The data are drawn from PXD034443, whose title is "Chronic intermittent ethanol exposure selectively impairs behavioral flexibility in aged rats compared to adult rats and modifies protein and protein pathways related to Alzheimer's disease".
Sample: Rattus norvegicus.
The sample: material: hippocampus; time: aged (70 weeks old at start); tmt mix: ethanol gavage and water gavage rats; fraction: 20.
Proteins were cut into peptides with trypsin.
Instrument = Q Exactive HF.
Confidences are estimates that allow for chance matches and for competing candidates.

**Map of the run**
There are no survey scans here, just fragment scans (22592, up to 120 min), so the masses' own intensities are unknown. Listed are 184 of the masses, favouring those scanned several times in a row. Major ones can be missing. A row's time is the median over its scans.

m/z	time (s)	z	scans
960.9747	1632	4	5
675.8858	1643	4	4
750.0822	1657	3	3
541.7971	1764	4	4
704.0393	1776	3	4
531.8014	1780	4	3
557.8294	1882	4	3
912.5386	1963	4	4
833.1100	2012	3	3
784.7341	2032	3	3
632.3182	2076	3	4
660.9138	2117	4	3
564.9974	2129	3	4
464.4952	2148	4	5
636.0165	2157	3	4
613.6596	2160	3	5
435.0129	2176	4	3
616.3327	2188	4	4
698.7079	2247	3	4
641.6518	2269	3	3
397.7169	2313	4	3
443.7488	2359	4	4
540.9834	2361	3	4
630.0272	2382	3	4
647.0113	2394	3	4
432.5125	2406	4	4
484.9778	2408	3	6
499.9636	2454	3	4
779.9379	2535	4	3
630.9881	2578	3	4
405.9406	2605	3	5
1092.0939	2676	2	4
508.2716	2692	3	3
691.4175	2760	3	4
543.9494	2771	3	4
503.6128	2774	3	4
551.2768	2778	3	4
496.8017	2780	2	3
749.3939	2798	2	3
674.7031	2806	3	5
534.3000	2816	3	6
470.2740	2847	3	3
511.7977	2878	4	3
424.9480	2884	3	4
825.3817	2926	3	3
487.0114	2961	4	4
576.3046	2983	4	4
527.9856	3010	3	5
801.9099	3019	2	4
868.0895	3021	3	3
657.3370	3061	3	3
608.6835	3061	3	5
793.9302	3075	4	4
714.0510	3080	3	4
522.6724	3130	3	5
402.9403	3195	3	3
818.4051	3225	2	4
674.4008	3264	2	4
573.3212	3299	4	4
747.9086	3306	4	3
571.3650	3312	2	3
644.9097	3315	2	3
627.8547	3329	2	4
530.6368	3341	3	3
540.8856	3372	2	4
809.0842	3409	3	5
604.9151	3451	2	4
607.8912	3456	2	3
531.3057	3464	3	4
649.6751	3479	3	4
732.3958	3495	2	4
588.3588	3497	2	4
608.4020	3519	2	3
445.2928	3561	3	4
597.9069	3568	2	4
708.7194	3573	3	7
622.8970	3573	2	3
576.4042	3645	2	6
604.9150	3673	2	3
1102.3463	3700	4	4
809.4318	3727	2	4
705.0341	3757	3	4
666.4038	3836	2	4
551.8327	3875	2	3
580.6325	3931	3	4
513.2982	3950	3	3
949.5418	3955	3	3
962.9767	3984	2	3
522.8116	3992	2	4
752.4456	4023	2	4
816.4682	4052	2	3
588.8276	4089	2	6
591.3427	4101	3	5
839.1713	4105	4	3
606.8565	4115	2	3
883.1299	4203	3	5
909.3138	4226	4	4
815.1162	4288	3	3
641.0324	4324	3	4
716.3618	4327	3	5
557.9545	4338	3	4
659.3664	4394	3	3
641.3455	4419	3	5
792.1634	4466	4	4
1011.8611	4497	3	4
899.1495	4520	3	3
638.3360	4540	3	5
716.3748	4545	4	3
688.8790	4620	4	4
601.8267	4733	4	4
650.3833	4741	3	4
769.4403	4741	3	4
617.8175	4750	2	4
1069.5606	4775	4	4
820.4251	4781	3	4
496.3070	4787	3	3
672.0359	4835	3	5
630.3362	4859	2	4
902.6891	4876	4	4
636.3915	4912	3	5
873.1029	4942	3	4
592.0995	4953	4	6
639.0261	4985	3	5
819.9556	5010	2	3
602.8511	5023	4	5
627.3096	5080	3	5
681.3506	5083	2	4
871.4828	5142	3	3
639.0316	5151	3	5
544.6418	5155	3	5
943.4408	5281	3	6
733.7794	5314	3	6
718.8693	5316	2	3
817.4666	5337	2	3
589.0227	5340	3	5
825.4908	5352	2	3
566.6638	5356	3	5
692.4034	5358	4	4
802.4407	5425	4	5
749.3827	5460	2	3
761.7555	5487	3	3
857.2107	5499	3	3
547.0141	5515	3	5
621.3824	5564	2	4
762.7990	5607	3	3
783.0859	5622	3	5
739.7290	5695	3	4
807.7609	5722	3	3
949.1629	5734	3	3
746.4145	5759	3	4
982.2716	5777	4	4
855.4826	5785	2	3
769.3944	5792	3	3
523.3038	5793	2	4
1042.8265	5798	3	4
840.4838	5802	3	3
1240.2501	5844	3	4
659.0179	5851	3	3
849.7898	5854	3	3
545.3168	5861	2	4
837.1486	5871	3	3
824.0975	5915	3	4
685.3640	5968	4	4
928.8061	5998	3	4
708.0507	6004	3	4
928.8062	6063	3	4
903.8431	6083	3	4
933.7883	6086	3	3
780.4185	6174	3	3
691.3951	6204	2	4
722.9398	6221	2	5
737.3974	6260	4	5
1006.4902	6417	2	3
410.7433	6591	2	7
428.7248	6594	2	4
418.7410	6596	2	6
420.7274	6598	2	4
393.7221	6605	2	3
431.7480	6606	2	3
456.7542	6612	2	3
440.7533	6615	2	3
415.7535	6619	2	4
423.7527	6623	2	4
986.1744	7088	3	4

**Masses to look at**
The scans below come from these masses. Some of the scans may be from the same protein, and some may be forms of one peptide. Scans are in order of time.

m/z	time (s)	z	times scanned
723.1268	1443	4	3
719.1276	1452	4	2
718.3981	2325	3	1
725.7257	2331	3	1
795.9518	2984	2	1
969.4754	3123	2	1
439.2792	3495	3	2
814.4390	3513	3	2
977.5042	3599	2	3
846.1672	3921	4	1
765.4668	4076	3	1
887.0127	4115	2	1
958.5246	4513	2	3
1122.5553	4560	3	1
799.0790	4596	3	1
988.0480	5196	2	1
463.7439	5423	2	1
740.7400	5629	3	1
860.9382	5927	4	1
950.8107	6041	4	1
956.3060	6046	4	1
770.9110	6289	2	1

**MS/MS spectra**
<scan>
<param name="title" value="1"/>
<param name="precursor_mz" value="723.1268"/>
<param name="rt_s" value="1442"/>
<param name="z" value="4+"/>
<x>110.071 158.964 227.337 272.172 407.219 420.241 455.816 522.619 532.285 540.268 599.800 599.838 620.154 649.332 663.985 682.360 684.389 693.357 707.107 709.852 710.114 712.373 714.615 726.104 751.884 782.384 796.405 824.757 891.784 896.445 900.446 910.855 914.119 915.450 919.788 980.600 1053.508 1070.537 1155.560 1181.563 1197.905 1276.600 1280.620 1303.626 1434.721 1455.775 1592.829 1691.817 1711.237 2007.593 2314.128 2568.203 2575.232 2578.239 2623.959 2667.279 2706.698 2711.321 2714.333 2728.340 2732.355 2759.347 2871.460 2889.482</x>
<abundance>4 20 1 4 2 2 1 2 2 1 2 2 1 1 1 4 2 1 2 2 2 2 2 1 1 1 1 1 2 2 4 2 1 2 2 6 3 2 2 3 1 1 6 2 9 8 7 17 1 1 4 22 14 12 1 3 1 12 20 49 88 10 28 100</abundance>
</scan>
Ranked matches:
#1 [+304.2071]-DK[+304.2071]QW[+31.9898]QEHVQQEEQQRPR, probability 90%
Protein: Intersectin-1 (Itsn1, Q9WVE9)
Labelled peaks: 272.172 [y(2)]; 684.389 [y(5)]; 407.219 [y(6)²⁺]; 1070.537 [y(8)]; 599.800 [y(9)²⁺]; 649.332 [y(10)²⁺]; 1434.721 [y(11)]; 782.384 [y(12)²⁺]; 1691.817 [y(13)]; 420.241 [b(1)]; 980.600 [b(3)]; 599.838 [b(4)²⁺]; 1455.775 [b(6)]; 1592.829 [b(7)]; 796.405 [y(6)-NH3]; 1053.508 [y(8)-NH3]; 1181.563 [y(9)-NH3]; 2889.482 [p]; 110.071 [imm. H]

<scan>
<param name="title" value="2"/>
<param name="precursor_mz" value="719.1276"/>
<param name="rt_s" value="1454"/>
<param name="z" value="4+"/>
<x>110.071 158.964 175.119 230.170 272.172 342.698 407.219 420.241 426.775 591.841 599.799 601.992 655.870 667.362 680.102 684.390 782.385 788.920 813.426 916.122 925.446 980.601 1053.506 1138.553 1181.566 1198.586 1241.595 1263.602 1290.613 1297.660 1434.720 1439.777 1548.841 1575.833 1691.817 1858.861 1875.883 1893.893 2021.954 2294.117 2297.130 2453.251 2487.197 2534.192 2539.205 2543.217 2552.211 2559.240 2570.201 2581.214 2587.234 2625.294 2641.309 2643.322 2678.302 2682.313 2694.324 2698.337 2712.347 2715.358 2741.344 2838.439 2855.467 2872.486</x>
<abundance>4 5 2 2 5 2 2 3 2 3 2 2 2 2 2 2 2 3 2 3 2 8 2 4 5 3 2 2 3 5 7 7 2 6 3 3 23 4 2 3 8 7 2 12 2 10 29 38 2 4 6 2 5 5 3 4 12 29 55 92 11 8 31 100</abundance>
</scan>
Against scan 1, the neutral mass is about 16.00 Da lighter. The peaks in common include scan 1's b(3), y(2), y(5), y(6)²⁺, y(9)²⁺, y(11), y(12)²⁺ and y(13). Shifted by that mass, divided by the ion's charge: scan 1's b(4)²⁺ to 591.841, b(6) to 1439.777.
Ranked matches:
#1 [+304.2071]-DK[+304.2071]QW[+15.9949]QEHVQQEEQQRPR, probability 90%
Protein: Intersectin-1 (Itsn1, Q9WVE9)
Labelled peaks: 175.119 [y(1)]; 272.172 [y(2)]; 684.390 [y(5)]; 342.698 [y(5)²⁺]; 813.426 [y(6)]; 407.219 [y(6)²⁺]; 1198.586 [y(9)]; 599.799 [y(9)²⁺]; 1297.660 [y(10)]; 1434.720 [y(11)]; 782.385 [y(12)²⁺]; 1691.817 [y(13)]; 1893.893 [y(14)]; 2021.954 [y(15)]; 420.241 [b(1)]; 426.775 [b(2)²⁺]; 980.601 [b(3)]; 591.841 [b(4)²⁺]; 655.870 [b(5)²⁺]; 1439.777 [b(6)]; 788.920 [b(7)²⁺]; 601.992 [b(9)³⁺]; 667.362 [y(5)-NH3]; 925.446 [y(7)-NH3]; 1053.506 [y(8)-NH3]; 1181.566 [y(9)-NH3]; 1875.883 [y(14)-H2O]; 110.071 [imm. H]

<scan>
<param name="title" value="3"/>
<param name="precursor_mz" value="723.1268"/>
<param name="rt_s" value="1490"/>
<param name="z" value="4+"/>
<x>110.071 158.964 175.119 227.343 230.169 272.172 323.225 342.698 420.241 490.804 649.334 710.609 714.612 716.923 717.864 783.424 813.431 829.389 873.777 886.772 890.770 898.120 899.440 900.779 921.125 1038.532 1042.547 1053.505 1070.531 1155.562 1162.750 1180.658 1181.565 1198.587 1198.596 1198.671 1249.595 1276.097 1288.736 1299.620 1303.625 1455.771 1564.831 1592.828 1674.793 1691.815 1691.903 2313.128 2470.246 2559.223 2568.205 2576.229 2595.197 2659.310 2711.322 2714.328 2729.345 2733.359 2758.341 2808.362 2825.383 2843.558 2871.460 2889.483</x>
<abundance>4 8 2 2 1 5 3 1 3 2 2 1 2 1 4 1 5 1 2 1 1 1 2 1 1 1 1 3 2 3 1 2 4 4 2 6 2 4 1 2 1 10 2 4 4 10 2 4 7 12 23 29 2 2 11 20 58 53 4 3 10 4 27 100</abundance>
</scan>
The same precursor as scan 1. The peaks in common include scan 1's b(1), b(6), b(7), y(2), y(8), y(10)²⁺ and y(13).
Ranked matches:
#1 [+304.2071]-DK[+304.2071]QW[+31.9898]QEHVQQEEQQRPR, probability 90%
Protein: Intersectin-1 (Itsn1, Q9WVE9)
Labelled peaks: 175.119 [y(1)]; 272.172 [y(2)]; 342.698 [y(5)²⁺]; 813.431 [y(6)]; 1070.531 [y(8)]; 1198.596 [y(9)]; 649.334 [y(10)²⁺]; 717.864 [y(11)²⁺]; 1691.815 [y(13)]; 2470.246 [y(16)]; 420.241 [b(1)]; 490.804 [b(3)²⁺]; 1198.671 [b(4)]; 1455.771 [b(6)]; 1592.828 [b(7)]; 1691.903 [b(8)]; 1053.505 [y(8)-NH3]; 1181.565 [y(9)-NH3]; 1674.793 [y(13)-NH3]; 1180.658 [b(4)-H2O]; 1564.831 [a(7)]; 2889.483 [p]; 110.071 [imm. H]

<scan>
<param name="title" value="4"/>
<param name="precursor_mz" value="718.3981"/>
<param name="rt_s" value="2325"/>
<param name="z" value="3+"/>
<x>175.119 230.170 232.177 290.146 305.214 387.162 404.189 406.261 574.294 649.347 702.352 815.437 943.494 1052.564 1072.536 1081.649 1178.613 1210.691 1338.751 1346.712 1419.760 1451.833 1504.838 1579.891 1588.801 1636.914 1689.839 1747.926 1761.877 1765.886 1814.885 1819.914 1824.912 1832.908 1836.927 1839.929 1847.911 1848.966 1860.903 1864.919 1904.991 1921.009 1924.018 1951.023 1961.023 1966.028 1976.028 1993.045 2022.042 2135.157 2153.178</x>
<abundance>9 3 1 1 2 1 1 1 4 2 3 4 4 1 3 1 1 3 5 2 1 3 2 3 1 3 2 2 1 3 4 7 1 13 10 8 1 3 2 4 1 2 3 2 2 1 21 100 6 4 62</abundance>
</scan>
Ranked matches:
#1 [+304.2071]-TNEK[+304.2071]EQLQGLNDR, probability 99%
Protein: Alpha-internexin (Ina, P23565)
Labelled peaks: 175.119 [y(1)]; 290.146 [y(2)]; 404.189 [y(3)]; 574.294 [y(5)]; 702.352 [y(6)]; 815.437 [y(7)]; 943.494 [y(8)]; 1072.536 [y(9)]; 1504.838 [y(10)]; 1747.926 [y(12)]; 406.261 [b(1)]; 649.347 [b(3)]; 1081.649 [b(4)]; 1210.691 [b(5)]; 1338.751 [b(6)]; 1451.833 [b(7)]; 1579.891 [b(8)]; 1636.914 [b(9)]; 387.162 [y(3)-NH3]; 2153.178 [p]; 305.214 [whole tag]

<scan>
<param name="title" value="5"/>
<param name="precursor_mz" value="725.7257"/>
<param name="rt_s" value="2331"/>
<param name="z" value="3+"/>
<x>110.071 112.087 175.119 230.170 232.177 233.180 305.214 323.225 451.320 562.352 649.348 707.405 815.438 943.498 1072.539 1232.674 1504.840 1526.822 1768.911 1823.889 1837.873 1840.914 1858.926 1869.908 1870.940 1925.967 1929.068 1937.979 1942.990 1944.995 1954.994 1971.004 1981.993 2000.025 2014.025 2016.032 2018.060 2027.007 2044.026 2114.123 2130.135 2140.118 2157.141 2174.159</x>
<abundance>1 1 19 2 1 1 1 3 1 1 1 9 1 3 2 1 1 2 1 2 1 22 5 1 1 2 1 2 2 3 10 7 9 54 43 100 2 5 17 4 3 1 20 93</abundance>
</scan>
Ranked matches:
#1 [+304.2071]-TNEK[+304.2071]EQLQGLNDR plus a sodium ion in place of a proton (+21.982 Da), site not determined, probability 40%
#2 something else, probability 60%
Protein: Alpha-internexin (Ina, P23565), if the peptide is right
Labelled peaks: 175.119 [y(1)]; 815.438 [y(7)]; 943.498 [y(8)]; 1072.539 [y(9)]; 1504.840 [y(10)]; 1232.674 [b(5)]; 112.087 [imm. R-NH3]; 305.214 [whole tag]

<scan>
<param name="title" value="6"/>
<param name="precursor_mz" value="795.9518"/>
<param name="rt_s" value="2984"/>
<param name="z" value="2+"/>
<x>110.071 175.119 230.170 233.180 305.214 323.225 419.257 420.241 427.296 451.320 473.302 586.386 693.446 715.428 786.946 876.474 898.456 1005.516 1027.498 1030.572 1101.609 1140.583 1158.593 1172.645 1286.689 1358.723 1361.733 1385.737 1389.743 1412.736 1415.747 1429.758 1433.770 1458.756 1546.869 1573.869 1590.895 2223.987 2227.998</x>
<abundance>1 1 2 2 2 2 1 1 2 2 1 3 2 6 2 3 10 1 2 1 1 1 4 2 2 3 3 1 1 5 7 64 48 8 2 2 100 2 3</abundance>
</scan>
Ranked matches:
#1 [+304.2071]-NAATVDELK[+304.2071] and a sodium ion in place of a proton (+21.982 Da), position not fixed by the fragments, probability 40%
#2 something else, probability 60%
Protein: SH3-containing GRB2-like protein 3-interacting protein 1 (Sgip1, P0DJJ3), if the peptide is right
Labelled peaks: 451.320 [y(1)]; 693.446 [y(3)]; 1030.572 [y(6)]; 1101.609 [y(7)]; 1172.645 [y(8)]; 419.257 [b(1)]; 898.456 [b(6)]; 1027.498 [b(7)]; 1140.583 [b(8)]; 786.946 [p-H2O²⁺]; 1590.895 [p]; 305.214 [whole tag]

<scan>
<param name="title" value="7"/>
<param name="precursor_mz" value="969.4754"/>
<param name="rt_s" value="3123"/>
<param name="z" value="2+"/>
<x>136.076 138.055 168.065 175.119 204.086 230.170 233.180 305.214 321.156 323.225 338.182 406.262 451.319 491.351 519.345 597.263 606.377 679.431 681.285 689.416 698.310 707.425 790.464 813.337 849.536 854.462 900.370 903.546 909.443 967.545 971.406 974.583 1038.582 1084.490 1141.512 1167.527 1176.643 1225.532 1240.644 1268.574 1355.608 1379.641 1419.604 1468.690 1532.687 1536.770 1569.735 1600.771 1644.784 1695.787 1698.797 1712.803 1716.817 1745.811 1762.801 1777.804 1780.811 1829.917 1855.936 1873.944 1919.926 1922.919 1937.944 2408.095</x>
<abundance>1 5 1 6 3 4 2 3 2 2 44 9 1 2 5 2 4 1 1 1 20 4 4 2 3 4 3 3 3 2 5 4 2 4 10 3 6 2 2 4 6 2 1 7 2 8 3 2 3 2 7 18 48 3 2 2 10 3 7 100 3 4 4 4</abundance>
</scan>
Ranked matches:
#1 [+304.2071]-TLSTM[+15.9949]IASDTSGDYR, probability 99%
Protein: Annexin (Anxa7, F7F6D1)
Labelled peaks: 175.119 [y(1)]; 338.182 [y(2)]; 597.263 [y(5)]; 698.310 [y(6)]; 813.337 [y(7)]; 900.370 [y(8)]; 971.406 [y(9)]; 1084.490 [y(10)]; 1419.604 [y(13)]; 1532.687 [y(14)]; 406.262 [b(1)]; 519.345 [b(2)]; 606.377 [b(3)]; 707.425 [b(4)]; 854.462 [b(5)]; 967.545 [b(6)]; 1038.582 [b(7)]; 1240.644 [b(9)]; 1600.771 [b(13)]; 321.156 [y(2)-NH3]; 681.285 [y(6)-NH3]; 1167.527 [y(11)-CH4SO]; 1268.574 [y(12)-CH4SO]; 1355.608 [y(13)-CH4SO]; 1468.690 [y(14)-CH4SO]; 689.416 [b(4)-H2O]; 790.464 [b(5)-CH4SO]; 903.546 [b(6)-CH4SO]; 974.583 [b(7)-CH4SO]; 1176.643 [b(9)-CH4SO]; 1536.770 [b(13)-CH4SO]; 1745.811 [b(14)-H2O]; 491.351 [a(2)]; 679.431 [a(4)]; 1937.944 [p]; 136.076 [imm. Y]; 305.214 [whole tag]

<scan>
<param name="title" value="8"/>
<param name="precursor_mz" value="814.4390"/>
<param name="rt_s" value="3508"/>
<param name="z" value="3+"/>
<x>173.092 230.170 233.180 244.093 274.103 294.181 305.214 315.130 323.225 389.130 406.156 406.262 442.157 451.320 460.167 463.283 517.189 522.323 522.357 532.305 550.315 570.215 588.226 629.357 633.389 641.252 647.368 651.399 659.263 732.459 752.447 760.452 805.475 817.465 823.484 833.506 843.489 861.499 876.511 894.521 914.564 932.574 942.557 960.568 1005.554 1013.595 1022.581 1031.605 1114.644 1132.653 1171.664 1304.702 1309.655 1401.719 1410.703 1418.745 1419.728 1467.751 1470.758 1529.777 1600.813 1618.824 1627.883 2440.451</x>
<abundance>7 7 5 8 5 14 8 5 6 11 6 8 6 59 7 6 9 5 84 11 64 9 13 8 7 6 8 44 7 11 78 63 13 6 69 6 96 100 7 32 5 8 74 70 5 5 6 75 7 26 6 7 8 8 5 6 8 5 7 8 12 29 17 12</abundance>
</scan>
Ranked matches:
#1 [+304.2071]-TGSPLTVATGN[+0.9840]DQAATEAK[+304.2071], probability 98%
Protein: SH3-containing GRB2-like protein 3-interacting protein 1 (Sgip1, P0DJJ3)
Labelled peaks: 451.320 [y(1)]; 522.357 [y(2)]; 651.399 [y(3)]; 752.447 [y(4)]; 823.484 [y(5)]; 894.521 [y(6)]; 1022.581 [y(7)]; 1309.655 [y(10)]; 1410.703 [y(11)]; 406.262 [b(1)]; 463.283 [b(2)]; 550.315 [b(3)]; 647.368 [b(4)]; 760.452 [b(5)]; 861.499 [b(6)]; 960.568 [b(7)]; 1031.605 [b(8)]; 1132.653 [b(9)]; 1304.702 [b(11)]; 1419.728 [b(12)]; 1618.824 [b(14)]; 633.389 [y(3)-H2O]; 805.475 [y(5)-H2O]; 876.511 [y(6)-H2O]; 1005.554 [y(7)-NH3]; 532.305 [b(3)-H2O]; 629.357 [b(4)-H2O]; 843.489 [b(6)-H2O]; 942.557 [b(7)-H2O]; 1013.595 [b(8)-H2O]; 1114.644 [b(9)-H2O]; 1171.664 [b(10)-H2O]; 1401.719 [b(12)-H2O]; 1529.777 [b(13)-H2O]; 1600.813 [b(14)-H2O]; 522.323 [a(3)]; 732.459 [a(5)]; 833.506 [a(6)]; 932.574 [a(7)]; 173.092 [int AT]; 244.093 [int DQ]; 274.103 [int TGN[+0.9840]]; 315.130 [int DQA]; 389.130 [int TGN[+0.9840]D]; 305.214 [whole tag]

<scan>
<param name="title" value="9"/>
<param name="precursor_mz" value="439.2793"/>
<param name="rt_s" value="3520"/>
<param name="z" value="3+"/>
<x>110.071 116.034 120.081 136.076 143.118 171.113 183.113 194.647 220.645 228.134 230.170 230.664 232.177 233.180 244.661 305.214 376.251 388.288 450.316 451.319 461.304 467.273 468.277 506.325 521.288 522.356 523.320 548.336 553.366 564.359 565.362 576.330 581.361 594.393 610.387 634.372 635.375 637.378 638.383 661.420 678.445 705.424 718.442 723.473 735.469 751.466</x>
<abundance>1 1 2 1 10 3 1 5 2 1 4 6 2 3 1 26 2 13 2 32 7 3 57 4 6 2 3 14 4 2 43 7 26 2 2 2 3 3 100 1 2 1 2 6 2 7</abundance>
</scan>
Ranked matches:
#1 [+304.2071]-AFLSAAK[+304.2071], probability 35%
#2 [+304.2071]-AFISAAK[+304.2071], probability 15%
#3 something else, probability 50%
Protein: Voltage-dependent calcium channel subunit alpha-2/delta-3 (Cacna2d3, Q8CFG5), if the peptide is right
Labelled peaks (best match): 451.319 [y(1)]; 522.356 [y(2)]; 376.251 [b(1)]; 523.320 [b(2)]; 705.424 [b(4)-H2O]; 120.081 [imm. F]; 305.214 [whole tag]

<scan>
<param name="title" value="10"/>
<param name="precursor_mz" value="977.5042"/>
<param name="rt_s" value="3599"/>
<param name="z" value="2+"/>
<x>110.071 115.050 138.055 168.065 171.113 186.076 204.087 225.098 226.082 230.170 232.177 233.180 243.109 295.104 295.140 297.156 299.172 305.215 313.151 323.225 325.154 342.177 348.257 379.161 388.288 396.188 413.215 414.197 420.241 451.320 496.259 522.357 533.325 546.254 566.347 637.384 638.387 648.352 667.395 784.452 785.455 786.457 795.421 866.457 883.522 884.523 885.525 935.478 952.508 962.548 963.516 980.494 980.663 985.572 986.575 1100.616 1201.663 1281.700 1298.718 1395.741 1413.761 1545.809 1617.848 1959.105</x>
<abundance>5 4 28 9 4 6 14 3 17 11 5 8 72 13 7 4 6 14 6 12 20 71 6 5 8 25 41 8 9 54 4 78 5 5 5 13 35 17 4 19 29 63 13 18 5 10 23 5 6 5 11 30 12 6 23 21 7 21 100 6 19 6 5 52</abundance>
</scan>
Ranked matches: no reliable match

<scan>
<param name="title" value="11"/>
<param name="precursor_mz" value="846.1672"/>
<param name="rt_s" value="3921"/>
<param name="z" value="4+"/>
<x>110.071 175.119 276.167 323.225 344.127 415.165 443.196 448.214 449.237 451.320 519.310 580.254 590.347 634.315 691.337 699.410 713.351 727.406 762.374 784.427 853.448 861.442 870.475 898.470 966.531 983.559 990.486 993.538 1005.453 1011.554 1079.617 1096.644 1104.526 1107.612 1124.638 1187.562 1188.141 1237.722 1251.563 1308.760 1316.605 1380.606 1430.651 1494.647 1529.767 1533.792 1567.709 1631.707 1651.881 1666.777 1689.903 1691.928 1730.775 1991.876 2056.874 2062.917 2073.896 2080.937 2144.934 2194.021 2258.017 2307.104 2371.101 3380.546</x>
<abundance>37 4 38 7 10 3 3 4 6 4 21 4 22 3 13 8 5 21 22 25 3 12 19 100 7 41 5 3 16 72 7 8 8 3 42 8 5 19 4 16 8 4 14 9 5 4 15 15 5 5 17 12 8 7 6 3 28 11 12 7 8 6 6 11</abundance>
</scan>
Ranked matches:
#1 [+304.2071]-VDAHGNILLAPMDVHNEM[+15.9949]NEVAGSVGDTR, probability 99%
Protein: Gamma-aminobutyric acid receptor subunit beta-3 (Gabrb3, P63079)
Labelled peaks: 175.119 [y(1)]; 276.167 [y(2)]; 448.214 [y(4)]; 634.315 [y(6)]; 691.337 [y(7)]; 762.374 [y(8)]; 861.442 [y(9)]; 990.486 [y(10)]; 1104.526 [y(11)]; 1251.563 [y(12)]; 1380.606 [y(13)]; 1494.647 [y(14)]; 1631.707 [y(15)]; 1730.775 [y(16)]; 2073.896 [y(19)]; 2144.934 [y(20)]; 2258.017 [y(21)]; 2371.101 [y(22)]; 519.310 [b(2)]; 590.347 [b(3)]; 727.406 [b(4)]; 784.427 [b(5)]; 898.470 [b(6)]; 1011.554 [b(7)]; 1124.638 [b(8)]; 1237.722 [b(9)]; 1308.760 [b(10)]; 1651.881 [b(13)]; 1187.562 [y(12)-CH4SO]; 1316.605 [y(13)-CH4SO]; 1430.651 [y(14)-CH4SO]; 1567.709 [y(15)-CH4SO]; 1666.777 [y(16)-CH4SO]; 2056.874 [y(19)-NH3]; 2080.937 [y(20)-CH4SO]; 2194.021 [y(21)-CH4SO]; 2307.104 [y(22)-CH4SO]; 993.538 [b(7)-H2O]; 1107.612 [b(8)-NH3]; 699.410 [a(4)]; 870.475 [a(6)]; 983.559 [a(7)]; 1096.644 [a(8)]; 344.127 [int PMD]; 415.165 [int APMD]; 443.196 [int PMDV]; 580.254 [int PMDVH]; 110.071 [imm. H]

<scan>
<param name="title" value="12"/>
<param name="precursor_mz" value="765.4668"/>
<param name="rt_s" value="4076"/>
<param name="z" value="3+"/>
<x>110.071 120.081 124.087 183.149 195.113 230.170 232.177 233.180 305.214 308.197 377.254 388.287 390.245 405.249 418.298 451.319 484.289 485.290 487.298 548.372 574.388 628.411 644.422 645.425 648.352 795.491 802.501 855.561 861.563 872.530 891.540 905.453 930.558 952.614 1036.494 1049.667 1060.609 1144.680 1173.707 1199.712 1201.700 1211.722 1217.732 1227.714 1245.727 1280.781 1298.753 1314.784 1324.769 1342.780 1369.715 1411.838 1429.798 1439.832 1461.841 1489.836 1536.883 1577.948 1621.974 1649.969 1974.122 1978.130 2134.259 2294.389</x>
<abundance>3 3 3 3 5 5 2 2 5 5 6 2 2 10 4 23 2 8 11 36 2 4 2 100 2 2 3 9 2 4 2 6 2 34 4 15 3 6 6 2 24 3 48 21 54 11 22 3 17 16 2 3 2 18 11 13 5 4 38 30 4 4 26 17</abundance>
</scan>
Ranked matches:
#1 [+304.2071]-LARPFPTGTPPPLPPK[+304.2071], probability 99%
Protein: SH3-containing GRB2-like protein 3-interacting protein 1 (Sgip1, P0DJJ3)
Labelled peaks: 451.319 [y(1)]; 548.372 [y(2)]; 855.561 [y(5)]; 952.614 [y(6)]; 1049.667 [y(7)]; 418.298 [b(1)]; 1144.680 [b(8)]; 1245.727 [b(9)]; 1342.780 [b(10)]; 1439.832 [b(11)]; 1536.883 [b(12)]; 1649.969 [b(13)]; 628.411 [b(3)-NH3]; 872.530 [b(5)-NH3]; 485.290 [b(6)-NH3²⁺]; 1227.714 [b(9)-H2O]; 1324.769 [b(10)-H2O]; 1217.732 [a(9)]; 1314.784 [a(10)]; 1411.838 [a(11)]; 1621.974 [a(13)]; 2294.389 [p]; 195.113 [int PP]; 308.197 [int PPL]; 405.249 [int PPPL]; 120.081 [imm. F]; 305.214 [whole tag]

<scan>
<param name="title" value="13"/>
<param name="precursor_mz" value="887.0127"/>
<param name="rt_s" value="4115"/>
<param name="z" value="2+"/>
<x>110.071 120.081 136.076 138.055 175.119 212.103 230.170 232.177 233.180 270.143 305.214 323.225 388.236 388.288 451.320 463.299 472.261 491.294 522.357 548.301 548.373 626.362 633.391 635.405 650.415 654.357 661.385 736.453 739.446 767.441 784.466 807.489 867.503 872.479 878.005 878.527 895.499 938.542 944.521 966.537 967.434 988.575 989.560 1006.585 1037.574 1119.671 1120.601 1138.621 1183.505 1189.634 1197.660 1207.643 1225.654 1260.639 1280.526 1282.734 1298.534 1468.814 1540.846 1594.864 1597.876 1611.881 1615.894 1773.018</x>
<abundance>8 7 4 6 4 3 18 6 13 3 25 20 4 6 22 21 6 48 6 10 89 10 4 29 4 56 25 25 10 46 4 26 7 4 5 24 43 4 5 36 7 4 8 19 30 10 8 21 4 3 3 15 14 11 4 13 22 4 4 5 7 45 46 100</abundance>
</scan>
Ranked matches:
#1 [+304.2071]-WYIQAATSPK[+304.2071], probability 99%
Protein: Voltage-dependent calcium channel subunit alpha-2/delta-3 (Cacna2d3, Q8CFG5)
Labelled peaks: 451.320 [y(1)]; 548.373 [y(2)]; 635.405 [y(3)]; 736.453 [y(4)]; 807.489 [y(5)]; 878.527 [y(6)]; 1006.585 [y(7)]; 1119.671 [y(8)]; 1282.734 [y(9)]; 491.294 [b(1)]; 654.357 [b(2)]; 767.441 [b(3)]; 895.499 [b(4)]; 966.537 [b(5)]; 1037.574 [b(6)]; 1138.621 [b(7)]; 1225.654 [b(8)]; 988.575 [y(7)-H2O]; 989.560 [y(7)-NH3]; 1120.601 [b(7)-H2O]; 1207.643 [b(8)-H2O]; 463.299 [a(1)]; 626.362 [a(2)]; 739.446 [a(3)]; 867.503 [a(4)]; 938.542 [a(5)]; 1197.660 [a(8)]; 878.005 [p-H2O²⁺]; 1773.018 [p]; 136.076 [imm. Y]; 305.214 [whole tag]

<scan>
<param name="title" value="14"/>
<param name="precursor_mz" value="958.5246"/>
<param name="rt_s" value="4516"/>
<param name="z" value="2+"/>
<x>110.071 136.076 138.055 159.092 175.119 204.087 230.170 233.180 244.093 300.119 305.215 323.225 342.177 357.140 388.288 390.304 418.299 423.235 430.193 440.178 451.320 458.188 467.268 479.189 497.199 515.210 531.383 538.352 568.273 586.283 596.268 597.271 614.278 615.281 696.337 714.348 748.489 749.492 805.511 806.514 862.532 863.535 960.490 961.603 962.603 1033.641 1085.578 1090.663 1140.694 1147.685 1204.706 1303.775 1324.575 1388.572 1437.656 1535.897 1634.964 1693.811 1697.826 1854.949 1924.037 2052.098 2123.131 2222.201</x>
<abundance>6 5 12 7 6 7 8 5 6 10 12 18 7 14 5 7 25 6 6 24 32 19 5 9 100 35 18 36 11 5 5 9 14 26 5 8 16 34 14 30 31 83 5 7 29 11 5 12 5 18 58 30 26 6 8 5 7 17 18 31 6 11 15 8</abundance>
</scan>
Ranked matches:
#1 [+42.0106]-AADGTGVVGGGAVGGPLSK[+304.2071], probability 99%
Protein: Choline/ethanolamine kinase (Chkb, O54783)
Labelled peaks: 451.320 [y(1)]; 538.352 [y(2)]; 748.489 [y(4)]; 805.511 [y(5)]; 862.532 [y(6)]; 961.603 [y(7)]; 300.119 [b(3)]; 357.140 [b(4)]; 458.188 [b(5)]; 515.210 [b(6)]; 614.278 [b(7)]; 440.178 [b(5)-H2O]; 497.199 [b(6)-H2O]; 596.268 [b(7)-H2O]; 430.193 [a(5)]; 586.283 [a(7)]; 244.093 [int ADG]; 305.215 [whole tag]

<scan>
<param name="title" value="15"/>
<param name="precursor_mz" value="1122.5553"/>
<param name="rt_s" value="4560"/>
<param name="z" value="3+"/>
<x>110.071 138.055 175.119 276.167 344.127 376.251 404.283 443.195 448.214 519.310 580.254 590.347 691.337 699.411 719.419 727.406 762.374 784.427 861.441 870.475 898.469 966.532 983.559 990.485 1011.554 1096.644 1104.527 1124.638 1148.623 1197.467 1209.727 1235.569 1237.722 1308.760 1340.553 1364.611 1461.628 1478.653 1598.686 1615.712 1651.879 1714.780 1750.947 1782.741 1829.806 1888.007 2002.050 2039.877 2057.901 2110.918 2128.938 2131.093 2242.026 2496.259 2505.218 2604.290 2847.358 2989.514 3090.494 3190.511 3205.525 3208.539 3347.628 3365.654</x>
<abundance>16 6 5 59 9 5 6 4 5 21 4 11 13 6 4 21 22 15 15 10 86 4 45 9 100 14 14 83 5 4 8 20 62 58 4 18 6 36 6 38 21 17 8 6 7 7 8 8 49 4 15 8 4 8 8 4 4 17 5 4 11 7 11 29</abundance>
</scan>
Against scan 11, the neutral mass is about 16.00 Da lighter. The peaks in common include scan 11's y(1), y(2), y(4), y(7), y(8), y(9), y(10) and y(11). Moved by the same mass: scan 11's y(12) to 1235.569, y(13) to 1364.611, y(14) to 1478.653, y(15) to 1615.712, y(16) to 1714.780.
Ranked matches:
#1 [+304.2071]-VDAHGNILLAPMDVHNEMNEVAGSVGDTR, probability 99%
Protein: Gamma-aminobutyric acid receptor subunit beta-3 (Gabrb3, P63079)
Labelled peaks: 175.119 [y(1)]; 276.167 [y(2)]; 448.214 [y(4)]; 691.337 [y(7)]; 762.374 [y(8)]; 861.441 [y(9)]; 990.485 [y(10)]; 1104.527 [y(11)]; 1235.569 [y(12)]; 1364.611 [y(13)]; 1478.653 [y(14)]; 1615.712 [y(15)]; 1714.780 [y(16)]; 1829.806 [y(17)]; 2057.901 [y(19)]; 2128.938 [y(20)]; 2242.026 [y(21)]; 2847.358 [y(27)]; 404.283 [b(1)]; 519.310 [b(2)]; 590.347 [b(3)]; 727.406 [b(4)]; 784.427 [b(5)]; 898.469 [b(6)]; 1011.554 [b(7)]; 1124.638 [b(8)]; 1237.722 [b(9)]; 1308.760 [b(10)]; 1651.879 [b(13)]; 1750.947 [b(14)]; 1888.007 [b(15)]; 2002.050 [b(16)]; 2131.093 [b(17)]; 2505.218 [b(20)]; 2604.290 [b(21)]; 3090.494 [b(27)]; 1461.628 [y(14)-NH3]; 1598.686 [y(15)-NH3]; 2039.877 [y(19)-H2O]; 2110.918 [y(20)-H2O]; 699.411 [a(4)]; 870.475 [a(6)]; 983.559 [a(7)]; 1096.644 [a(8)]; 1209.727 [a(9)]; 3365.654 [p]; 344.127 [int PMD]; 443.195 [int PMDV]; 580.254 [int PMDVH]; 110.071 [imm. H]

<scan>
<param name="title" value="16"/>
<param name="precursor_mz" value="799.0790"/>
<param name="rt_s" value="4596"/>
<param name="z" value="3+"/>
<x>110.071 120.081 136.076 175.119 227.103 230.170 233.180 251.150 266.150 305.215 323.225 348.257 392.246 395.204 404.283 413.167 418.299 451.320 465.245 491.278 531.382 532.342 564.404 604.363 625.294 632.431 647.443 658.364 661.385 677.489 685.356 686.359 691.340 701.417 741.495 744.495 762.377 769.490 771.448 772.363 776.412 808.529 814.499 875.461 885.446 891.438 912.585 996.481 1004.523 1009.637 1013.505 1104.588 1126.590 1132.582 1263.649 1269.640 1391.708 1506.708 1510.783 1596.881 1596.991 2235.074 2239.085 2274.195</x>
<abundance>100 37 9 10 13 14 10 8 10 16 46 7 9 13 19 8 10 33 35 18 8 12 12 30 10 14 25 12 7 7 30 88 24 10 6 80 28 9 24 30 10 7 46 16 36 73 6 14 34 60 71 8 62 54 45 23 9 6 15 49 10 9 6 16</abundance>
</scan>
Ranked matches:
#1 [+304.2071]-VQEDDLQHLQLFTEYGR, probability 99%
Protein: Atlastin-1 (Atl1, Q6PST4)
Labelled peaks: 175.119 [y(1)]; 395.204 [y(3)]; 625.294 [y(5)]; 772.363 [y(6)]; 885.446 [y(7)]; 1013.505 [y(8)]; 1126.590 [y(9)]; 1263.649 [y(10)]; 1391.708 [y(11)]; 996.481 [y(16)²⁺]; 404.283 [b(1)]; 532.342 [b(2)]; 661.385 [b(3)]; 776.412 [b(4)]; 891.438 [b(5)]; 1004.523 [b(6)]; 1132.582 [b(7)]; 1269.640 [b(8)]; 1510.783 [b(10)]; 1104.588 [a(7)]; 251.150 [int HL]; 110.071 [imm. H]; 120.081 [imm. F]; 136.076 [imm. Y]; 305.215 [whole tag]

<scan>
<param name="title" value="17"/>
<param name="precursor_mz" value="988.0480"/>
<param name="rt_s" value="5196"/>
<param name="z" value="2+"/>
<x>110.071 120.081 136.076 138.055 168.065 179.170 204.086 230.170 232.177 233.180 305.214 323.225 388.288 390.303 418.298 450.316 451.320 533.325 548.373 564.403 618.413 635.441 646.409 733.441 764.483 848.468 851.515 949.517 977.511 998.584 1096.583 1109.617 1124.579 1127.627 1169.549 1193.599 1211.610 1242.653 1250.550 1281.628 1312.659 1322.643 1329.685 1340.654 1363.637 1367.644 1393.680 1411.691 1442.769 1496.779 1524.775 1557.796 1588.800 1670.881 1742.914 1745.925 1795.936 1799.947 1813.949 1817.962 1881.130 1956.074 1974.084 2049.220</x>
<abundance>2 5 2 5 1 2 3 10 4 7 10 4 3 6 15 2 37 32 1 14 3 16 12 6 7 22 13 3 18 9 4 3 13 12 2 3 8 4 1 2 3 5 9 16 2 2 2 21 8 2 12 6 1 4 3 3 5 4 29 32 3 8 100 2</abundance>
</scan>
Ranked matches:
#1 [+304.2071]-LDISDEFSEAIK[+304.2071], probability 99%
Protein: EH-domain containing 4 (Ehd4, F7F1H3)
Labelled peaks: 451.320 [y(1)]; 564.403 [y(2)]; 635.441 [y(3)]; 764.483 [y(4)]; 851.515 [y(5)]; 998.584 [y(6)]; 1127.627 [y(7)]; 1242.653 [y(8)]; 1329.685 [y(9)]; 1442.769 [y(10)]; 1557.796 [y(11)]; 418.298 [b(1)]; 533.325 [b(2)]; 646.409 [b(3)]; 733.441 [b(4)]; 848.468 [b(5)]; 977.511 [b(6)]; 1124.579 [b(7)]; 1211.610 [b(8)]; 1340.654 [b(9)]; 1411.691 [b(10)]; 1524.775 [b(11)]; 1109.617 [y(7)-H2O]; 1312.659 [y(9)-NH3]; 1193.599 [b(8)-H2O]; 1322.643 [b(9)-H2O]; 1393.680 [b(10)-H2O]; 390.303 [a(1)]; 618.413 [a(3)]; 949.517 [a(6)]; 1096.583 [a(7)]; 1496.779 [a(11)]; 120.081 [imm. F]; 305.214 [whole tag]

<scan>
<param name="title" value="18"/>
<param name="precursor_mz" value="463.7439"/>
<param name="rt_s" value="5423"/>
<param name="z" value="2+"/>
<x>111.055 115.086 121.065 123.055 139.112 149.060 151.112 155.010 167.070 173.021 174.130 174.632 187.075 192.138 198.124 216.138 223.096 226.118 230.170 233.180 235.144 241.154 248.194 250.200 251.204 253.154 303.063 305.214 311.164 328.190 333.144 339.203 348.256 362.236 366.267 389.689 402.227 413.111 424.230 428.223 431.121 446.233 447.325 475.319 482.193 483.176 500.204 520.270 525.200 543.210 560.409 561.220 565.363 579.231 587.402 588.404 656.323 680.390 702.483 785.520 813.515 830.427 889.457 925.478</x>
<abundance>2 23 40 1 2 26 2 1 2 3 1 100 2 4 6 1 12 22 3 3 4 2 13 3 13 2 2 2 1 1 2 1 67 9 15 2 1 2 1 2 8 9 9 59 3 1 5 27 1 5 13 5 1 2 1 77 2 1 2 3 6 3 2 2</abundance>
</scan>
Ranked matches: unidentified

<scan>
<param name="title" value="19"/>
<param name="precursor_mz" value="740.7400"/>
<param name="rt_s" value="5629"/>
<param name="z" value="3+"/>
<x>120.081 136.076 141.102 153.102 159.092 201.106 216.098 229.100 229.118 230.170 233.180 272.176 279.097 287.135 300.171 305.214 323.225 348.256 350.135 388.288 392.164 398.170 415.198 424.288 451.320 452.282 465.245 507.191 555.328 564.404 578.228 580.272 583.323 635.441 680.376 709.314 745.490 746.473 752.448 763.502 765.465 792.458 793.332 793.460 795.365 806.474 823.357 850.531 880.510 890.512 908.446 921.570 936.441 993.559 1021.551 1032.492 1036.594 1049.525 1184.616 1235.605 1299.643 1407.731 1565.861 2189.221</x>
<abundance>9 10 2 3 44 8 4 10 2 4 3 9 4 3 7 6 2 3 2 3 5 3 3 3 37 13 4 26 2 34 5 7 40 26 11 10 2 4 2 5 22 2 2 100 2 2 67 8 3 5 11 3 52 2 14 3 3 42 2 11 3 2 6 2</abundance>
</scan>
Ranked matches:
#1 [+304.2071]-FMPIPMYDASQALK[+304.2071], probability 99%
Protein: Capping protein regulator and myosin 1 linker 1 (Carmil1, A0A8I6A2B1)
Labelled peaks: 451.320 [y(1)]; 564.404 [y(2)]; 635.441 [y(3)]; 763.502 [y(4)]; 850.531 [y(5)]; 921.570 [y(6)]; 1036.594 [y(7)]; 452.282 [b(1)]; 583.323 [b(2)]; 680.376 [b(3)]; 793.460 [b(4)]; 890.512 [b(5)]; 1021.551 [b(6)]; 1184.616 [b(7)]; 1299.643 [b(8)]; 745.490 [y(4)-H2O]; 746.473 [y(4)-NH3]; 424.288 [a(1)]; 555.328 [a(2)]; 765.465 [a(4)]; 993.559 [a(6)]; 201.106 [int MP-CO]; 216.098 [int SQ]; 229.100 [int MP]; 279.097 [int YD]; 287.135 [int ASQ]; 350.135 [int YDA]; 392.164 [int PMY]; 507.191 [int PMYD]; 578.228 [int PMYDA]; 120.081 [imm. F]; 136.076 [imm. Y]; 305.214 [whole tag]

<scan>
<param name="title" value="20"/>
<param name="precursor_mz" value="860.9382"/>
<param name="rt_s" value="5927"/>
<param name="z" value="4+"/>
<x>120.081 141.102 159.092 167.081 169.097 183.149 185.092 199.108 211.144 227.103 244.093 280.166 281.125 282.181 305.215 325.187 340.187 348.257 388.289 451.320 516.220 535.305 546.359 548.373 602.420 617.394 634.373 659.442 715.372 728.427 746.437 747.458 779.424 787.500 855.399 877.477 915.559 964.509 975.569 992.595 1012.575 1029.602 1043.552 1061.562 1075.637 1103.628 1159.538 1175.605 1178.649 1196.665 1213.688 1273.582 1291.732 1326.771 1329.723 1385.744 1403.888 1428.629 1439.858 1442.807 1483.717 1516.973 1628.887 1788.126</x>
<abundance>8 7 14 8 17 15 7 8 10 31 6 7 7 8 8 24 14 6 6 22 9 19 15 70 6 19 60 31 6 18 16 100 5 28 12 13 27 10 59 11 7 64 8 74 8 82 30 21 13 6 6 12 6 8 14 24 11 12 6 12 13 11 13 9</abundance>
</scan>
Ranked matches:
#1 [+304.2071]-TEVLLDQPEIWGSGQPINPSMES[+79.9663]PK[+304.2071], probability 99%
Protein: SH3-containing GRB2-like protein 3-interacting protein 1 (Sgip1, P0DJJ3)
Labelled peaks: 451.320 [y(1)]; 548.373 [y(2)]; 715.372 [y(3)]; 1159.538 [y(7)]; 1273.582 [y(8)]; 1483.717 [y(10)]; 535.305 [b(2)]; 634.373 [b(3)]; 747.458 [b(4)]; 975.569 [b(6)]; 1103.628 [b(7)]; 1329.723 [b(9)]; 1442.807 [b(10)]; 1628.887 [b(11)]; 617.394 [y(3)-H3PO4]; 746.437 [y(4)-H3PO4]; 877.477 [y(5)-H3PO4]; 964.509 [y(6)-H3PO4]; 1061.562 [y(7)-H3PO4]; 1175.605 [y(8)-H3PO4]; 1385.744 [y(10)-H3PO4]; 1075.637 [a(7)]; 167.081 [int PS-H2O]; 183.149 [int PI-CO]; 185.092 [int PS]; 199.108 [int PE-CO]; 211.144 [int PI]; 227.103 [int PE]; 244.093 [int DQ]; 325.187 [int PIN]; 340.187 [int PEI]; 159.092 [imm. W]; 305.215 [whole tag]

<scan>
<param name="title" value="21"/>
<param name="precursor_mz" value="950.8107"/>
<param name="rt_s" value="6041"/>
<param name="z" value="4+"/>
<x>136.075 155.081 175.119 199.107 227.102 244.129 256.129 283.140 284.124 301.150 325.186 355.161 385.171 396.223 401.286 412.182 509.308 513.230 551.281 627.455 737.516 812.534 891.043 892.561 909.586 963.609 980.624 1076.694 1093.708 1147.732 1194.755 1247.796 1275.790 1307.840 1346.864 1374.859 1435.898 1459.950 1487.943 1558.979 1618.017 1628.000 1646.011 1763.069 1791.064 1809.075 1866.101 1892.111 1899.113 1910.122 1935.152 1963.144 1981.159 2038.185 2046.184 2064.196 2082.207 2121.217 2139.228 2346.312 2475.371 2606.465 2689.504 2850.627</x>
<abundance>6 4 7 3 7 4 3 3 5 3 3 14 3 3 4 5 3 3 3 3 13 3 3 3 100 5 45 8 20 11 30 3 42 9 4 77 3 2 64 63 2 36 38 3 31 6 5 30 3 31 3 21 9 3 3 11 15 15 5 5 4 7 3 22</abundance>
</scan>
Ranked matches:
#1 [+304.2071]-K[+304.2071]PEIAQVIASYTATGPEQLTLAPGQLILIR, probability 99%
Protein: Intersectin-1 (Itsn1, Q9WVE9)
Labelled peaks: 175.119 [y(1)]; 401.286 [y(3)]; 627.455 [y(5)]; 812.534 [y(7)]; 909.586 [y(8)]; 980.624 [y(9)]; 1093.708 [y(10)]; 1194.755 [y(11)]; 1307.840 [y(12)]; 1435.898 [y(13)]; 737.516 [b(1)]; 963.609 [b(3)]; 1076.694 [b(4)]; 1147.732 [b(5)]; 1275.790 [b(6)]; 1374.859 [b(7)]; 1487.943 [b(8)]; 1558.979 [b(9)]; 1646.011 [b(10)]; 1809.075 [b(11)]; 1910.122 [b(12)]; 1981.159 [b(13)]; 2082.207 [b(14)]; 2139.228 [b(15)]; 2606.465 [b(19)]; 892.561 [y(8)-NH3]; 1628.000 [b(10)-H2O]; 1791.064 [b(11)-H2O]; 1892.111 [b(12)-H2O]; 1963.144 [b(13)-H2O]; 2064.196 [b(14)-H2O]; 2121.217 [b(15)-H2O]; 2475.371 [b(18)-H2O]; 2689.504 [b(20)-H2O]; 1247.796 [a(6)]; 1346.864 [a(7)]; 1459.950 [a(8)]; 1618.017 [a(10)]; 155.081 [int GP]; 199.107 [int PE-CO]; 227.102 [int PE]; 256.129 [int TGP]; 283.140 [int PGQ]; 284.124 [int GPE]; 355.161 [int PEQ]; 385.171 [int TGPE]; 396.223 [int PGQL]; 412.182 [int GPEQ]; 509.308 [int PGQLI]; 136.075 [imm. Y]

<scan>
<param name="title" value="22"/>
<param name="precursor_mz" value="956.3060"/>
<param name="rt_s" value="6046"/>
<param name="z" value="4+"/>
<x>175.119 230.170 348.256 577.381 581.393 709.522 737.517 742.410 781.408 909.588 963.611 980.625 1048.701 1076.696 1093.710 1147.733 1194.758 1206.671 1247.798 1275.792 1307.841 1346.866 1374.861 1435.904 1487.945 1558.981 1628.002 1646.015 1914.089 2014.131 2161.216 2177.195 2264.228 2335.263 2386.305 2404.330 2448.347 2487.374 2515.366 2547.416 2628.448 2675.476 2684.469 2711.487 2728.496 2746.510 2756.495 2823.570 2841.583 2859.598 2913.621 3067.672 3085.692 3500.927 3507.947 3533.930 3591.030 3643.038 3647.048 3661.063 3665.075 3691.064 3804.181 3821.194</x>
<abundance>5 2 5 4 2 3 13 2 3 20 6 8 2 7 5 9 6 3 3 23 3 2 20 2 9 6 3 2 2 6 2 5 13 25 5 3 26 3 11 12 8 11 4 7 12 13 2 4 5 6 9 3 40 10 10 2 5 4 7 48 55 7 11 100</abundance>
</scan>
Relative to scan 21, this peptide measures about 21.98 Da heavier. Recurring here: that scan's b(10), y(1), y(8), y(9), y(10), y(11), y(12) and y(13). Shifted by that mass: that scan's b(19) to 2628.448.
Ranked matches:
#1 [+304.2071]-K[+304.2071]PEIAQVIASYTATGPEQLTLAPGQLILIR and a sodium ion in place of a proton (+21.982 Da), position not fixed by the fragments, probability 90%
Protein: Intersectin-1 (Itsn1, Q9WVE9)
Labelled peaks: 175.119 [y(1)]; 909.588 [y(8)]; 980.625 [y(9)]; 1093.710 [y(10)]; 1194.758 [y(11)]; 1307.841 [y(12)]; 1435.904 [y(13)]; 2014.131 [y(19)]; 2177.195 [y(20)]; 2264.228 [y(21)]; 2335.263 [y(22)]; 2448.347 [y(23)]; 2547.416 [y(24)]; 2675.476 [y(25)]; 2746.510 [y(26)]; 2859.598 [y(27)]; 3085.692 [y(29)]; 737.517 [b(1)]; 963.611 [b(3)]; 1076.696 [b(4)]; 1147.733 [b(5)]; 1275.792 [b(6)]; 1374.861 [b(7)]; 1487.945 [b(8)]; 1558.981 [b(9)]; 1646.015 [b(10)]; 2515.366 [b(18)]; 2628.448 [b(19)]; 2913.621 [b(22)]; 3067.672 [b(24)]; 2728.496 [y(26)-H2O]; 2841.583 [y(27)-H2O]; 1628.002 [b(10)-H2O]; 2711.487 [b(20)-H2O]; 709.522 [a(1)]; 1048.701 [a(4)]; 1247.798 [a(6)]; 1346.866 [a(7)]; 2487.374 [a(18)]

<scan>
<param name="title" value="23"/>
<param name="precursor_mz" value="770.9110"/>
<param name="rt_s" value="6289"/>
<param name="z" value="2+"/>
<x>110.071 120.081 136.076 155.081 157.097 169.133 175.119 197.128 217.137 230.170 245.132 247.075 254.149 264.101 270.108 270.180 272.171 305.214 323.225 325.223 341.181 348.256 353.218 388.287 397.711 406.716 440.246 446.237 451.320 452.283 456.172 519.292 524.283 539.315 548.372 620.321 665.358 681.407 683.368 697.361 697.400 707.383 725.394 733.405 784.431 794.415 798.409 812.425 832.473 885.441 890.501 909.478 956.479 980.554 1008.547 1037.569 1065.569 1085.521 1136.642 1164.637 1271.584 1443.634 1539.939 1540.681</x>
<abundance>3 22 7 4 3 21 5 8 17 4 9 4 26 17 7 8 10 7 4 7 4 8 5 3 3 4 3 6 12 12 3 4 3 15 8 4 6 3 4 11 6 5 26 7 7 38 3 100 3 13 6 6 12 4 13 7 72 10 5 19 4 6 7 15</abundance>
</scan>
Ranked matches:
#1 [+304.2071]-FSWSPVGVLMN, probability 99%
Protein: Alpha-aminoadipic semialdehyde synthase, mitochondrial (Aass, A2VCW9)
Labelled peaks: 264.101 [y(2)]; 452.283 [b(1)]; 539.315 [b(2)]; 725.394 [b(3)]; 812.425 [b(4)]; 909.478 [b(5)]; 1008.547 [b(6)]; 1065.569 [b(7)]; 1164.637 [b(8)]; 247.075 [y(2)-NH3]; 707.383 [b(3)-H2O]; 794.415 [b(4)-H2O]; 697.400 [a(3)]; 784.431 [a(4)]; 980.554 [a(6)]; 1037.569 [a(7)]; 1136.642 [a(8)]; 157.097 [int VG]; 169.133 [int PV-CO]; 197.128 [int PV]; 217.137 [int LM-CO]; 245.132 [int LM]; 254.149 [int PVG]; 270.180 [int GVL]; 341.181 [int SPVG]; 353.218 [int PVGV]; 120.081 [imm. F]; 305.214 [whole tag]

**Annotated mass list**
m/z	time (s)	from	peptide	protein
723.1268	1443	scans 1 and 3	[+304.2071]-DK[+304.2071]QW[+31.9898]QEHVQQEEQQRPR	Itsn1
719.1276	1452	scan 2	[+304.2071]-DK[+304.2071]QW[+15.9949]QEHVQQEEQQRPR	Itsn1
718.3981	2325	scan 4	[+304.2071]-TNEK[+304.2071]EQLQGLNDR	Ina
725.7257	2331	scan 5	[+304.2071]-TNEK[+304.2071]EQLQGLNDR, carrying a sodium ion in place of a proton (+21.982 Da) at an undetermined site (only a guess)	Ina, if the peptide is right
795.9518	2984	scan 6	[+304.2071]-NAATVDELK[+304.2071] with a sodium ion in place of a proton (+21.982 Da) (unlocalised) (only a guess)	Sgip1, if the peptide is right
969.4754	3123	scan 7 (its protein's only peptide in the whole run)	[+304.2071]-TLSTM[+15.9949]IASDTSGDYR	Anxa7 (rests on one peptide)
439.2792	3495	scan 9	[+304.2071]-AFLSAAK[+304.2071] (only a guess)	Cacna2d3, if the peptide is right
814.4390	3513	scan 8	[+304.2071]-TGSPLTVATGN[+0.9840]DQAATEAK[+304.2071]	Sgip1
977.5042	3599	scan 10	not assigned	-
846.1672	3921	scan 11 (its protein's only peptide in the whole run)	[+304.2071]-VDAHGNILLAPMDVHNEM[+15.9949]NEVAGSVGDTR	Gabrb3 (rests on one peptide)
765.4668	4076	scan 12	[+304.2071]-LARPFPTGTPPPLPPK[+304.2071]	Sgip1
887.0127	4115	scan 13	[+304.2071]-WYIQAATSPK[+304.2071]	Cacna2d3
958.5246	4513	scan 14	[+42.0106]-AADGTGVVGGGAVGGPLSK[+304.2071]	Chkb
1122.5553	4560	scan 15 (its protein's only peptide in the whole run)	[+304.2071]-VDAHGNILLAPMDVHNEMNEVAGSVGDTR	Gabrb3 (rests on one peptide)
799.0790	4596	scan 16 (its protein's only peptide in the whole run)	[+304.2071]-VQEDDLQHLQLFTEYGR	Atl1 (rests on one peptide)
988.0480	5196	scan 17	[+304.2071]-LDISDEFSEAIK[+304.2071]	Ehd4
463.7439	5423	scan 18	not assigned	-
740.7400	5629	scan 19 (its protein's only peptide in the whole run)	[+304.2071]-FMPIPMYDASQALK[+304.2071]	Carmil1 (rests on one peptide)
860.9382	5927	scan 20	[+304.2071]-TEVLLDQPEIWGSGQPINPSMES[+79.9663]PK[+304.2071]	Sgip1
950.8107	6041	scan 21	[+304.2071]-K[+304.2071]PEIAQVIASYTATGPEQLTLAPGQLILIR	Itsn1
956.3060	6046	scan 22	[+304.2071]-K[+304.2071]PEIAQVIASYTATGPEQLTLAPGQLILIR + a sodium ion in place of a proton (+21.982 Da) (site open)	Itsn1
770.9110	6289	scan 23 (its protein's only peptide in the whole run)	[+304.2071]-FSWSPVGVLMN	Aass (rests on one peptide)

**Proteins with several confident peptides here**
- Scans 1, 2, 3, 21 and 22: 2 peptides of Intersectin-1 (Itsn1, Q9WVE9). These scans cover residues 656-672 and 1067-1096 of its 1713 residues.
- Scans 8, 12 and 20: 3 peptides of SH3-containing GRB2-like protein 3-interacting protein 1 (Sgip1, P0DJJ3). These scans cover residues 214-254 and 263-281 of its 827 residues. Scan 6 may belong here too.